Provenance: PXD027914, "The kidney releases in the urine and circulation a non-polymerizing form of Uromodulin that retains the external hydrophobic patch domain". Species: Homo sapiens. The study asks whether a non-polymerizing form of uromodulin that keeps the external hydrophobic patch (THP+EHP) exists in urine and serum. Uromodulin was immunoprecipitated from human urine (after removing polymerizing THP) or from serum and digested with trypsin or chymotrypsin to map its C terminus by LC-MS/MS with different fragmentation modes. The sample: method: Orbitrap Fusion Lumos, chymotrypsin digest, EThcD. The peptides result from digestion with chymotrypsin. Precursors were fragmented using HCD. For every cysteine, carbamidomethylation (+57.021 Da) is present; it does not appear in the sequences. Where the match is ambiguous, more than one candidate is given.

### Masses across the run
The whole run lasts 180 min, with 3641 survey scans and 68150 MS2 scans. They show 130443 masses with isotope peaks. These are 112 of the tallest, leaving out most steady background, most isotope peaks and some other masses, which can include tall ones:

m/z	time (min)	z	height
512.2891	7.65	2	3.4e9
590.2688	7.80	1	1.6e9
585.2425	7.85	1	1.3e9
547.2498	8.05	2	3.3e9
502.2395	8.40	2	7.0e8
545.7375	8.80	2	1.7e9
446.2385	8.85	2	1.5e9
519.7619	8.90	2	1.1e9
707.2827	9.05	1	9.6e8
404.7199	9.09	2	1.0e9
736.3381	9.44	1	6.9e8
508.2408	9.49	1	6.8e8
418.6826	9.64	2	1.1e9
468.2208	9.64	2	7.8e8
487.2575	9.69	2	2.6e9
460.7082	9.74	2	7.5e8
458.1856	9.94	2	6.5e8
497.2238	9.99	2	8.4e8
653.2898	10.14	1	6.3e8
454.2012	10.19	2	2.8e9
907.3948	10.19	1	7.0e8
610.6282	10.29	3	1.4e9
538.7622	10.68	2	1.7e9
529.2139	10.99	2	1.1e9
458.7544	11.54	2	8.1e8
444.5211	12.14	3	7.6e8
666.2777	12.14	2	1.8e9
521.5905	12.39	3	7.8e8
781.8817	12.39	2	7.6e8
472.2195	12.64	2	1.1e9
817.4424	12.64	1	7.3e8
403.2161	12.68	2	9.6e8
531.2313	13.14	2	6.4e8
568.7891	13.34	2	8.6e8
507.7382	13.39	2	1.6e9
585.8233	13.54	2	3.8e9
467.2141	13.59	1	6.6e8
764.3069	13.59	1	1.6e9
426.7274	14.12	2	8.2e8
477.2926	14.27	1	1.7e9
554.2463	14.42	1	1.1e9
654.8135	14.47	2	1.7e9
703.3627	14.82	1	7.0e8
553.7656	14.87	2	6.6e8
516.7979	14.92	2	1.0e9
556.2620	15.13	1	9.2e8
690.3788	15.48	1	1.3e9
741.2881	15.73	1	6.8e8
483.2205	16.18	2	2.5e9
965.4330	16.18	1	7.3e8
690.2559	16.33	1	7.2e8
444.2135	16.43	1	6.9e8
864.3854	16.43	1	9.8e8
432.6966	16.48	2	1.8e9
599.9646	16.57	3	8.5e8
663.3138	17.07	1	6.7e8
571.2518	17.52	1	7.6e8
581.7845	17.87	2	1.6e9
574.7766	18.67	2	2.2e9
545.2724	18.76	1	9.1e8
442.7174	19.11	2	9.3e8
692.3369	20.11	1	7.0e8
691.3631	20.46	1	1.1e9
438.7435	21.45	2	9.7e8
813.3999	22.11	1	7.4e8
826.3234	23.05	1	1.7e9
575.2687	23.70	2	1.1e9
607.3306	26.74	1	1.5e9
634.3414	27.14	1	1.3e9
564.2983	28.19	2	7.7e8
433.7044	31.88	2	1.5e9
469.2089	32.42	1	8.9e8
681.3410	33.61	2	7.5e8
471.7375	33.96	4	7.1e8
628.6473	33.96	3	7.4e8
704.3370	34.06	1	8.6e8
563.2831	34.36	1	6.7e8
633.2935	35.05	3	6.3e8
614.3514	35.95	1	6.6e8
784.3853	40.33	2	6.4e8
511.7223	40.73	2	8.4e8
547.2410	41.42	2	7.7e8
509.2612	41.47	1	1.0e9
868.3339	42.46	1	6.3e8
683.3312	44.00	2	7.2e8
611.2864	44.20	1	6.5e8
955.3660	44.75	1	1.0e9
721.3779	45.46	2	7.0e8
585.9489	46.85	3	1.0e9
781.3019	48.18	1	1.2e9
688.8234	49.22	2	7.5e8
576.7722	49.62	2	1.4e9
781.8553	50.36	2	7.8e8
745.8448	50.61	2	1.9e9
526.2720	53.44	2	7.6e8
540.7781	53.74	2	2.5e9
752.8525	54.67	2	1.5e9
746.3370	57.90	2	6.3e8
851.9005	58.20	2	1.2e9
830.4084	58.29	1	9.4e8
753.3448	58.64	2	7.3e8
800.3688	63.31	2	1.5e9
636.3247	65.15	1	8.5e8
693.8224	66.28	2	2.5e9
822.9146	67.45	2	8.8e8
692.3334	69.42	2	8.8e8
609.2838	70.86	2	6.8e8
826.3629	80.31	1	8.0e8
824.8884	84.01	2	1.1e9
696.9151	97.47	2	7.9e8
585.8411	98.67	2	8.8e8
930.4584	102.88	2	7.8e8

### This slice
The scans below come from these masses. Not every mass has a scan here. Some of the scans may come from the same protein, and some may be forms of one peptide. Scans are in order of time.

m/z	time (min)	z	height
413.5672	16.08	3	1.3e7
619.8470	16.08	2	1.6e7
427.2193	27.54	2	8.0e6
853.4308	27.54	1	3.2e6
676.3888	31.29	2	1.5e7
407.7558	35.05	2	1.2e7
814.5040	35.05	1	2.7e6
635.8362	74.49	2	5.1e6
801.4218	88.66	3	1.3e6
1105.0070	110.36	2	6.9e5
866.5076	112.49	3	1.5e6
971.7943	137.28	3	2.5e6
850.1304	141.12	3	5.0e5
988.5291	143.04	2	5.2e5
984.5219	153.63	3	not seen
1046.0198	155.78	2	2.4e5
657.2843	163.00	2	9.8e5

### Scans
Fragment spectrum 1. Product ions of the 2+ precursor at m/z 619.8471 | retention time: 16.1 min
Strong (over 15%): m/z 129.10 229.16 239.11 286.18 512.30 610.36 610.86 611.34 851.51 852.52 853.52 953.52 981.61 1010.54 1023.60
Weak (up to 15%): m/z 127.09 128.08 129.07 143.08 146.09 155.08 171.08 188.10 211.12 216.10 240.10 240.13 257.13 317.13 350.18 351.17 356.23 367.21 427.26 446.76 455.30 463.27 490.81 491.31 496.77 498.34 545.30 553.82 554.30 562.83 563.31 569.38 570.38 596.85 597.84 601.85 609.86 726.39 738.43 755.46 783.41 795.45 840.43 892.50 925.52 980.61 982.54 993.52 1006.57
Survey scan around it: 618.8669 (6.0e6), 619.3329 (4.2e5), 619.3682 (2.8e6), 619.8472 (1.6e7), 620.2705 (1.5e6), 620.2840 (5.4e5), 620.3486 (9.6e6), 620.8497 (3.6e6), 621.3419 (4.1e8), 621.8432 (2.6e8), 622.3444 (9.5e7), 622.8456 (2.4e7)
Identified fragments:
188.10	a2
216.10	b2
229.16	y2
286.18	y3
496.77	b10-H2O^2
512.30	y10^2
545.30	b11-H2O^2
553.82	y11-H2O^2
554.30	b11^2
562.83	y11^2
611.34	parent-NH3^2
726.39	b6
783.41	b7
840.43	b8
925.52	a9
953.52	b9
982.54	a10
993.52	b10-NH3
1006.57	y10-NH3
1010.54	b10
1023.60	y10
Likeliest peptide: NTPRKEGGLGPL
How sure: 99%
Close rivals: none
Protein: Peroxiredoxin-2 (PRDX2, P32119)

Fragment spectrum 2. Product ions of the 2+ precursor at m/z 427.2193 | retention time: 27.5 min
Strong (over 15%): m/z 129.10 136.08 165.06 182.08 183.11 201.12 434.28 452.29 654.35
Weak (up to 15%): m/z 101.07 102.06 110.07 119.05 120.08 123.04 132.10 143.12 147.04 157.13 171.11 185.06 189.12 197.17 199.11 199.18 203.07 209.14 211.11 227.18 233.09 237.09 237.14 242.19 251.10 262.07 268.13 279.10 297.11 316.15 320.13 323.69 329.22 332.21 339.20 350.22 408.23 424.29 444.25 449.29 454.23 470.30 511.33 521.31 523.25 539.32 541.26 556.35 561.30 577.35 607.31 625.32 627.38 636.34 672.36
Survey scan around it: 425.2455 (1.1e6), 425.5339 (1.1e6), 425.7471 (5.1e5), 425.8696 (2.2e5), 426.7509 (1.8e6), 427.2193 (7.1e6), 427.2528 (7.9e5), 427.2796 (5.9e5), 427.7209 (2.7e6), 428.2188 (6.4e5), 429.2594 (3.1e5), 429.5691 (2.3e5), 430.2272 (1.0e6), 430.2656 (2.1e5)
Identified fragments:
102.06	a1
136.08	Y immonium
182.08	y1
185.06	internal SD-H2O
201.12	a2
203.07	internal SD
211.11	b2-H2O
242.19	internal KL
279.10	y2-H2O
297.11	y2
316.15	internal LSD
329.22	a3
339.20	b3-H2O
444.25	internal KLSD
452.29	b4-H2O
470.30	b4
539.32	b5-H2O
607.31	y5-H2O
625.32	y5
654.35	b6-H2O
672.36	b6
Likeliest peptide: EVKLSDY
How sure: 99%
Close rivals: none
Protein: Peroxiredoxin-2 (PRDX2, P32119)

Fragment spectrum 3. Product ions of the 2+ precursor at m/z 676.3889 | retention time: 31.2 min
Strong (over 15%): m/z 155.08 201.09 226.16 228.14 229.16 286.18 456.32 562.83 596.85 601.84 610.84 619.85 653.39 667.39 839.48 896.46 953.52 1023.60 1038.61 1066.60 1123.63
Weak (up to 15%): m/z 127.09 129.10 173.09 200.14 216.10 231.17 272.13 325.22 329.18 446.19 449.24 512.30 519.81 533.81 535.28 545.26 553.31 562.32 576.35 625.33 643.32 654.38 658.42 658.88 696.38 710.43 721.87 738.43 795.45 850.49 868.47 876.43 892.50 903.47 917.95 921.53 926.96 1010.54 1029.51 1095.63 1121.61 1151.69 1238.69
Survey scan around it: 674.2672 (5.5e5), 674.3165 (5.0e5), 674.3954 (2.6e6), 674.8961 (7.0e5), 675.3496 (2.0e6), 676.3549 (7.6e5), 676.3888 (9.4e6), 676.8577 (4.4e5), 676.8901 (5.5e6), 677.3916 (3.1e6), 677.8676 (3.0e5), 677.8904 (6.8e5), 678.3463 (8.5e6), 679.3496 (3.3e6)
Relative to scan 1, this peptide measures about 113.08 Da heavier. Recurring here: that scan's y2, y3, y10, y10^2 and y11^2. Moved by the same mass: that scan's b2 to 329.18 (b3 here), b6 to 839.48 (b7 here), b8 to 953.52 (b9 here), b9 to 1066.60 (b10 here), b10 to 1123.63 (b11 here).
Identified fragments:
127.09	internal GP-CO
155.08	internal GP
200.14	a2
216.10	internal NT
228.14	b2
229.16	y2
286.18	y3
329.18	b3
512.30	y10^2
533.81	b10^2
553.31	b11-H2O^2
562.32	b11^2
562.83	y11^2
601.84	b12-H2O^2
610.84	b12^2
619.85	y12^2
667.39	parent-H2O^2
710.43	b6
839.48	b7
953.52	b9
1023.60	y10
1038.61	a10
1066.60	b10
1095.63	a11
1123.63	b11
1238.69	y12
Likeliest peptide: INTPRKEGGLGPL
How sure: 99%
Close rivals: none
Protein: Peroxiredoxin-2 (PRDX2, P32119)

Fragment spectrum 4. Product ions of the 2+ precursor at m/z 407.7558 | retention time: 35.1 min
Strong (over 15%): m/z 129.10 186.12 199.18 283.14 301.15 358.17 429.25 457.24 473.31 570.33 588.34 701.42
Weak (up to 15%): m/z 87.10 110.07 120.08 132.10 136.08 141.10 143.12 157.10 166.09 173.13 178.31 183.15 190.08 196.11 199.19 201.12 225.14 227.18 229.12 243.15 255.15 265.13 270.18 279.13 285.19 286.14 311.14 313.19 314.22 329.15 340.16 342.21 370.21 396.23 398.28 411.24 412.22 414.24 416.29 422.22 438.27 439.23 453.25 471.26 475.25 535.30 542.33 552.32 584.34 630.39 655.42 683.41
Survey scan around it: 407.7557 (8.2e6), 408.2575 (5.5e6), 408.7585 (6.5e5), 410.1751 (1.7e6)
Identified fragments:
129.10	internal GV-CO
132.10	y1
157.10	internal GV
186.12	internal GK
199.18	a2
201.12	internal ID-CO
227.18	b2
229.12	internal ID
243.15	internal GKG
270.18	y3-H2O
285.19	internal KGV
286.14	internal IDG
301.15	internal DGK
342.21	internal GKGV
358.17	internal DGKG
398.28	y4-H2O
414.24	internal IDGK
416.29	y4
473.31	y5
570.33	y6-H2O
584.34	b6
588.34	y6
655.42	a7
683.41	b7
701.42	y7
Likeliest peptide: IIDGKGVL
How sure: 98%
Close rivals: none
Protein: Peroxiredoxin-2 (PRDX2, P32119)

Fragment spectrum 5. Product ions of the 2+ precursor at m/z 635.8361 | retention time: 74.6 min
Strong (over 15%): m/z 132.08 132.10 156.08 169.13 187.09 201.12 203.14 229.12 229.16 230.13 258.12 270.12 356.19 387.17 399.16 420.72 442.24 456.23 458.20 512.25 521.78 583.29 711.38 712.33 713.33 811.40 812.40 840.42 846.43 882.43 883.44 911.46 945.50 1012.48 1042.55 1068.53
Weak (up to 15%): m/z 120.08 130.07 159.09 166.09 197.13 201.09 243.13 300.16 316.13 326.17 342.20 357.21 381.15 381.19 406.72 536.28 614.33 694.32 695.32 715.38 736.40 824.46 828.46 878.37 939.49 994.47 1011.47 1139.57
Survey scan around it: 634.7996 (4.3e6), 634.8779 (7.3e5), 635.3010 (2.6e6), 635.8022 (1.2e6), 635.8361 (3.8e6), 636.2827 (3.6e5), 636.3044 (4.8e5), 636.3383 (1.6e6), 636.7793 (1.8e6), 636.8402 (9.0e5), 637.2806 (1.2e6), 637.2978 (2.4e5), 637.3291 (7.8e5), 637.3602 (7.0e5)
Identified fragments:
132.10	y1
201.12	a2
203.14	y2
229.12	b2
326.17	b3
521.78	y10^2
824.46	b8
846.43	y8
939.49	b9
945.50	y9
1042.55	y10
1068.53	b10
1139.57	b11
Likeliest peptide: DLPVGRSVDEAL
How sure: 99%
Close rivals: none
Protein: Peroxiredoxin-2 (PRDX2, P32119)

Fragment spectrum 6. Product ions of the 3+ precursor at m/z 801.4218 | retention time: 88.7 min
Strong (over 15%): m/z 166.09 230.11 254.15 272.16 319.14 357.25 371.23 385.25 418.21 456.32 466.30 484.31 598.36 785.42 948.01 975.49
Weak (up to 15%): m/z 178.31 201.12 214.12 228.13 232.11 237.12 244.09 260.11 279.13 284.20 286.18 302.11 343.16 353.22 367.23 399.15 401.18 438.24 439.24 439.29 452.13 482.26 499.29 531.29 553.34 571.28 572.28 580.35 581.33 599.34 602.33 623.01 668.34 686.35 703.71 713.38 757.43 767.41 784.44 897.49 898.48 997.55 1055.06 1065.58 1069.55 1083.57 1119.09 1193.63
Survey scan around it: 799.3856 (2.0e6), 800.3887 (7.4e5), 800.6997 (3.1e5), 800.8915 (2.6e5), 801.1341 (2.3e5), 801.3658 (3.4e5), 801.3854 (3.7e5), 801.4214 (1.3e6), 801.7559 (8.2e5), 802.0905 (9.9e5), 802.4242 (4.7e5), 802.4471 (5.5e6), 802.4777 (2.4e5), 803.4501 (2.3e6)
Identified fragments:
166.09	y1
230.11	a3
237.12	y2
897.49	b9
898.48	b18^2
948.01	b19^2
997.55	b20^2
1055.06	b21^2
1065.58	b11
1083.57	b22^2
1119.09	b23^2
Likeliest peptide: [+42.0106]-ASGNARIGKPAPDFKATAVVDGAF
How sure: 80%
Close rivals: ASGNARIGK[+42.0106]PAPDFKATAVVDGAF (10%)
Protein: Peroxiredoxin-2 (PRDX2, P32119)

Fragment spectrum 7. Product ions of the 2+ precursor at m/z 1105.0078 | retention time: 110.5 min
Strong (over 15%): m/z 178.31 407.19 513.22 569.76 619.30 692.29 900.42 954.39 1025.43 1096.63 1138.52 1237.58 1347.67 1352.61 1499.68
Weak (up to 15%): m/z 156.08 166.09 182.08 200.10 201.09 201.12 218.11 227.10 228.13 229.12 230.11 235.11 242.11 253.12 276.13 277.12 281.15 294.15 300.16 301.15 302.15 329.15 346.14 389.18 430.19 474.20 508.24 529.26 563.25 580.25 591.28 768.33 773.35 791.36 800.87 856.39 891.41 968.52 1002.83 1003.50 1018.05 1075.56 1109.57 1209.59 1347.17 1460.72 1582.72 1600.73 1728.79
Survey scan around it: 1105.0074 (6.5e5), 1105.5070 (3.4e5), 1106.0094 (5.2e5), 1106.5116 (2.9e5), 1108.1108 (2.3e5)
Identified fragments:
182.08	y1
200.10	internal AQ
201.09	internal EA
201.12	internal EV-CO
229.12	internal EV
230.11	internal TQ
281.15	y2
300.16	internal AEV
301.15	internal TQA
329.15	internal QAE
430.19	internal TQAE
513.22	b10^2
569.76	b11^2
580.25	b5
591.28	y5-H2O
619.30	b12^2
768.33	b7
800.87	b15^2
856.39	b16-NH3^2
891.41	b17-H2O^2
900.42	b17^2
954.39	b9
1025.43	b10
1138.52	b11
1209.59	a12
1237.58	b12
1352.61	b13
1499.68	b14
1582.72	b15-H2O
1600.73	b15
1728.79	b16
Likeliest peptide: HAQQDSTGEALVN[+0.9840]FTQAEVY
How sure: 99%
Close rivals: none
Protein: Chondroitin sulfate proteoglycan 4 (CSPG4, Q6UVK1)

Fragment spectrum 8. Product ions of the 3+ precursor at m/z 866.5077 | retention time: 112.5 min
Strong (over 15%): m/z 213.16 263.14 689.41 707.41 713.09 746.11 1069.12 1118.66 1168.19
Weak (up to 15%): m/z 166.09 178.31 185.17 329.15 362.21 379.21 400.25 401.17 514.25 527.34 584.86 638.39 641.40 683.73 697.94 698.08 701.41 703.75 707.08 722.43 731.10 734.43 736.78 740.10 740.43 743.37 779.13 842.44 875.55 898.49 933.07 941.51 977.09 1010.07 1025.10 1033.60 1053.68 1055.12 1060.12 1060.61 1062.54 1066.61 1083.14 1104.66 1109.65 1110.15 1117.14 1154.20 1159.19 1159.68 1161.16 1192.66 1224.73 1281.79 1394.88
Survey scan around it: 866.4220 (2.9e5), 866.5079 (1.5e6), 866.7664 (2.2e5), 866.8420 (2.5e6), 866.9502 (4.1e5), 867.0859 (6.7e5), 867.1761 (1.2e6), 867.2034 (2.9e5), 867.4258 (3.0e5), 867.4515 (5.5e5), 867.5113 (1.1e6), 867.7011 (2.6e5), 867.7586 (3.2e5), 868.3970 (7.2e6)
Identified fragments: none
Likeliest peptide: unknown

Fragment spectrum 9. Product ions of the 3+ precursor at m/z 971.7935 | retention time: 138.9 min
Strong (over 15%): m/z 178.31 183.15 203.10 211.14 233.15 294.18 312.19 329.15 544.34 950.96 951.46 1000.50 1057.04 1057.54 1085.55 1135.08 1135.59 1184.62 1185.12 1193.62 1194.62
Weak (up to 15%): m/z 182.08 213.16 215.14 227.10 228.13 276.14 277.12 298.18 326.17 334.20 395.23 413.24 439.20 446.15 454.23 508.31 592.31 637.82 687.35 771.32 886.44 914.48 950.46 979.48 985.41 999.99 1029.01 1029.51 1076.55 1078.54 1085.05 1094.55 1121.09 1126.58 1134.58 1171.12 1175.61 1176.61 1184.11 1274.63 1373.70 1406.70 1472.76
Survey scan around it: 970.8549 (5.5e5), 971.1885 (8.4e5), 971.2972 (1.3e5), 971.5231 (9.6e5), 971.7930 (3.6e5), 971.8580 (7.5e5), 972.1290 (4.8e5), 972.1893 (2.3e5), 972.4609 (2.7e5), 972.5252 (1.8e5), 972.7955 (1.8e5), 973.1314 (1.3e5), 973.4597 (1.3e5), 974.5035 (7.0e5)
Identified fragments: none
Likeliest peptide: unassigned

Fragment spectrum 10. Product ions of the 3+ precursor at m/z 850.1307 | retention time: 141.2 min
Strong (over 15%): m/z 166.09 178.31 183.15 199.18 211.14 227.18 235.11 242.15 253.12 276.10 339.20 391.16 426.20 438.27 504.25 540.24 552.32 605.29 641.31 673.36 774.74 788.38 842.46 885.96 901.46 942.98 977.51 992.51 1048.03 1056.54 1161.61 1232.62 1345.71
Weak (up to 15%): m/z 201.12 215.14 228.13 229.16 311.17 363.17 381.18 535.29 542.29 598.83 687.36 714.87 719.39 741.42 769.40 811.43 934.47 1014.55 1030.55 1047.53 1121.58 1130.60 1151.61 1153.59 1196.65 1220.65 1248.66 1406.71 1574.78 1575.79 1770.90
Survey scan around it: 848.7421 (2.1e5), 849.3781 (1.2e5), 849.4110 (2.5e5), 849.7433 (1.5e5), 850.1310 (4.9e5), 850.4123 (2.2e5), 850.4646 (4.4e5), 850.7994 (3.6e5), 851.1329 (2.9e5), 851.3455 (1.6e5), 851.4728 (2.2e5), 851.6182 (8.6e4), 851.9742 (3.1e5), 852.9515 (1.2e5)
Identified fragments:
199.18	a2
227.18	b2
311.17	internal VNP
339.20	internal PIQ
426.20	internal PVND
438.27	internal PIQV
552.32	internal PIQVN
641.31	y6
673.36	y12^2
774.74	y21^3
788.38	y7
885.96	y16^2
901.46	y8
934.47	y17-NH3^2
942.98	y17^2
992.51	y18^2
1014.55	y9
1047.53	y19-H2O^2
1048.03	y19-NH3^2
1056.54	y19^2
1151.61	y10
1161.61	y21^2
1248.66	y11
1345.71	y12
1574.78	y14
1575.79	y14 iso1
1770.90	y16
Likeliest peptide: LLPIQVNPVNDPPHIIFPHGSLM
How sure: 98%
Close rivals: none
Protein: Chondroitin sulfate proteoglycan 4 (CSPG4, Q6UVK1)

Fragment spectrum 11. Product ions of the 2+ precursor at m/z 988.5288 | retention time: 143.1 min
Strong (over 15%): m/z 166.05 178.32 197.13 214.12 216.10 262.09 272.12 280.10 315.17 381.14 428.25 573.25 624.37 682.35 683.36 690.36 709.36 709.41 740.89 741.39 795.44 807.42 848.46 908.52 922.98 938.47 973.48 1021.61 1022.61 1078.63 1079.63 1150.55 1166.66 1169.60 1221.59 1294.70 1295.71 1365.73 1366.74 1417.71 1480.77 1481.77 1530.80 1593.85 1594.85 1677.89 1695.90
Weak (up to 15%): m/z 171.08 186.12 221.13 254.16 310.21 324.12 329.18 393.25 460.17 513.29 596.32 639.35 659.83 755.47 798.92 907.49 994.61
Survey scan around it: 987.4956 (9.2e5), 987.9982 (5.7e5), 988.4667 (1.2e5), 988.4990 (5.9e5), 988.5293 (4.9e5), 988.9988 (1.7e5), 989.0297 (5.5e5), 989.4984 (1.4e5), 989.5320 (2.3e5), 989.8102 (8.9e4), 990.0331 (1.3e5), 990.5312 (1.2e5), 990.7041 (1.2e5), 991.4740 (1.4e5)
Identified fragments:
221.13	a2
310.21	internal PVL
315.17	internal TNV
329.18	internal LTN
428.25	y4-H2O
596.32	b5
624.37	internal PVLTNV
659.83	b13^2
709.36	b14^2
709.41	b6
755.47	y7
807.42	b16-H2O^2
922.98	b18^2
938.47	b9
1150.55	b11
1221.59	b12
1417.71	b14
1530.80	b15
Likeliest peptide: TFPIHIGGDPDAPVLTNVL
How sure: 99%
Close rivals: none
Protein: Chondroitin sulfate proteoglycan 4 (CSPG4, Q6UVK1)

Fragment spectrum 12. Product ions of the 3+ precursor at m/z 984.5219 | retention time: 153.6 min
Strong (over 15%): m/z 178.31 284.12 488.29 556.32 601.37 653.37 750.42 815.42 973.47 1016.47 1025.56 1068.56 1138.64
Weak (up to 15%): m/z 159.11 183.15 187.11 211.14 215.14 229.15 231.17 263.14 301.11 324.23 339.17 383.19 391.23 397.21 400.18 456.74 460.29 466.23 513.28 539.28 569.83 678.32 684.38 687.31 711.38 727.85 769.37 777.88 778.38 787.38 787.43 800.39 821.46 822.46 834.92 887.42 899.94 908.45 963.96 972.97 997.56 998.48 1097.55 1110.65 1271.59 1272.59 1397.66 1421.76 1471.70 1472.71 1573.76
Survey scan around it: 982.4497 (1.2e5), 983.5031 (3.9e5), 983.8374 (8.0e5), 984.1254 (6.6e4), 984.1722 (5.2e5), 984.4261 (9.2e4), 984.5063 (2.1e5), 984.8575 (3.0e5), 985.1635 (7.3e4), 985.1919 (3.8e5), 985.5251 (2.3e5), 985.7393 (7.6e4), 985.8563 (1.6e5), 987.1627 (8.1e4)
Identified fragments:
231.17	y2
284.12	internal PAN[+0.9840]
301.11	internal GQD
324.23	internal PIL
397.21	internal LPAN[+0.9840]
400.18	internal VGQD
456.74	b9^2
513.28	b10^2
569.83	b11^2
684.38	b7
711.38	b14^2
787.43	a8
815.42	b8
997.56	a10
1025.56	b10
1068.56	b21^2
1110.65	a11
1138.64	b11
1421.76	b14
Likeliest peptide: RLAQGSAMPILPAN[+0.9840]LSVETNAVGQDVSVL
How sure: 85%
Close rivals: none
Protein: Chondroitin sulfate proteoglycan 4 (CSPG4, Q6UVK1)

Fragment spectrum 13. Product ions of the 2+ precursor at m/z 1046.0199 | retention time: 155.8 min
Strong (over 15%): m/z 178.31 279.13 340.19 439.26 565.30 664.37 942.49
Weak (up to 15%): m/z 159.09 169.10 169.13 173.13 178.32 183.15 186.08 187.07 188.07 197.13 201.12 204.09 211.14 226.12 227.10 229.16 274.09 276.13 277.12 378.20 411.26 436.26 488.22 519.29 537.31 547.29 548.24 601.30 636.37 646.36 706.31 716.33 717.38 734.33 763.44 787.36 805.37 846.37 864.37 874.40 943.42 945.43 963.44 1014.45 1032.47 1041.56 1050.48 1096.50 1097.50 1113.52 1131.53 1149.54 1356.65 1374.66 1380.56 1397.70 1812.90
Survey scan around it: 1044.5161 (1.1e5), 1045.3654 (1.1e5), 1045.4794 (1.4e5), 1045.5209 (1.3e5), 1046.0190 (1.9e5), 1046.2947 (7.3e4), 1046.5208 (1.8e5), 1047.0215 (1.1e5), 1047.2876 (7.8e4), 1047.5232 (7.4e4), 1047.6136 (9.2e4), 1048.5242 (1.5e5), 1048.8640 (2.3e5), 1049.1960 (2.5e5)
Identified fragments:
169.10	b2-H2O
169.13	internal VP-CO
183.15	internal PL-CO
187.07	internal N[+0.9840]A
197.13	internal VP
211.14	internal PL
226.12	internal PGA
279.13	y2
340.19	internal PLE
378.20	y3
436.26	internal PGAPL
439.26	internal PLEV
488.22	b5-H2O
565.30	internal PGAPLE
601.30	b6-H2O
716.33	b7-H2O
717.38	y6
734.33	b7
787.36	b8-H2O
805.37	b8
874.40	b9-H2O
942.49	y9
1032.47	b11-H2O
1041.56	y10
1050.48	b11
1131.53	b12-H2O
1149.54	b12
1356.65	b15-H2O
1374.66	b15
1812.90	b19
Likeliest peptide: SVDGFLN[+0.9840]ASSAVPGAPLEVPY
How sure: 75%
Close rivals: SVDGFLN[+0.9840]ASASVPGAPLEVPY (15%)
Protein: Chondroitin sulfate proteoglycan 4 (CSPG4, Q6UVK1), if the peptide is right

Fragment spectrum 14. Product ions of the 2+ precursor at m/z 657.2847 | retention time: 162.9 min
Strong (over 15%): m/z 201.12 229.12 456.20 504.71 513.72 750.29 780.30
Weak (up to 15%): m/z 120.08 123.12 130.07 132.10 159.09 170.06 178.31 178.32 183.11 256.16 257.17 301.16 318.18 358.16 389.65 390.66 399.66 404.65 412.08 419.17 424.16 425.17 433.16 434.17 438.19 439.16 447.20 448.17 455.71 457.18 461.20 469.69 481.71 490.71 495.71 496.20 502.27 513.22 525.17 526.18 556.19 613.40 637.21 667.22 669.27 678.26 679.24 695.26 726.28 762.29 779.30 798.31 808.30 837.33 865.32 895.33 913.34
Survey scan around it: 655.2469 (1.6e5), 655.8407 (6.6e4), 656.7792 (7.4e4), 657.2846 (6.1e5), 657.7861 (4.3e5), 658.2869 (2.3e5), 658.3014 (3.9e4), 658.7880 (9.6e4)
Identified fragments: none
Likeliest peptide: none found

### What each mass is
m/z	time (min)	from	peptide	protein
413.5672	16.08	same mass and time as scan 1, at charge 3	NTPRKEGGLGPL	PRDX2
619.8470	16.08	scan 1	NTPRKEGGLGPL	PRDX2
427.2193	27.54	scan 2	EVKLSDY	PRDX2
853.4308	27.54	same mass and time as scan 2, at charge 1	EVKLSDY	PRDX2
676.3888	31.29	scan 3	INTPRKEGGLGPL	PRDX2
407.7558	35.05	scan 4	IIDGKGVL	PRDX2
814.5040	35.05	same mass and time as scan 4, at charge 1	IIDGKGVL	PRDX2
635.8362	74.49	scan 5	DLPVGRSVDEAL	PRDX2
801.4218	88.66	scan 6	[+42.0106]-ASGNARIGKPAPDFKATAVVDGAF (site uncertain)	PRDX2
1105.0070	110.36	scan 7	HAQQDSTGEALVN[+0.9840]FTQAEVY	CSPG4
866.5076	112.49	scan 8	unknown	-
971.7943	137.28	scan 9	unknown	-
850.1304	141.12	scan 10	LLPIQVNPVNDPPHIIFPHGSLM	CSPG4
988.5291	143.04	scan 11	TFPIHIGGDPDAPVLTNVL	CSPG4
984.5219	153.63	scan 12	RLAQGSAMPILPAN[+0.9840]LSVETNAVGQDVSVL	CSPG4
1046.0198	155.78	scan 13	SVDGFLN[+0.9840]ASSAVPGAPLEVPY (uncertain)	CSPG4, if the peptide is right
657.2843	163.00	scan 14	unknown	-

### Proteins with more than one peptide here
- Scans 1, 2, 3, 4, 5 and 6: 6 peptides of Peroxiredoxin-2 (PRDX2, P32119). These scans cover residues 2-25, 27-33, 87-99, 131-138 and 145-156 of its 198 residues.
- Scans 7, 10, 11 and 12: 4 peptides of Chondroitin sulfate proteoglycan 4 (CSPG4, Q6UVK1). These scans cover residues 541-563, 672-700, 888-906 and 1633-1652 of its 2322 residues. Scan 13 may belong here too.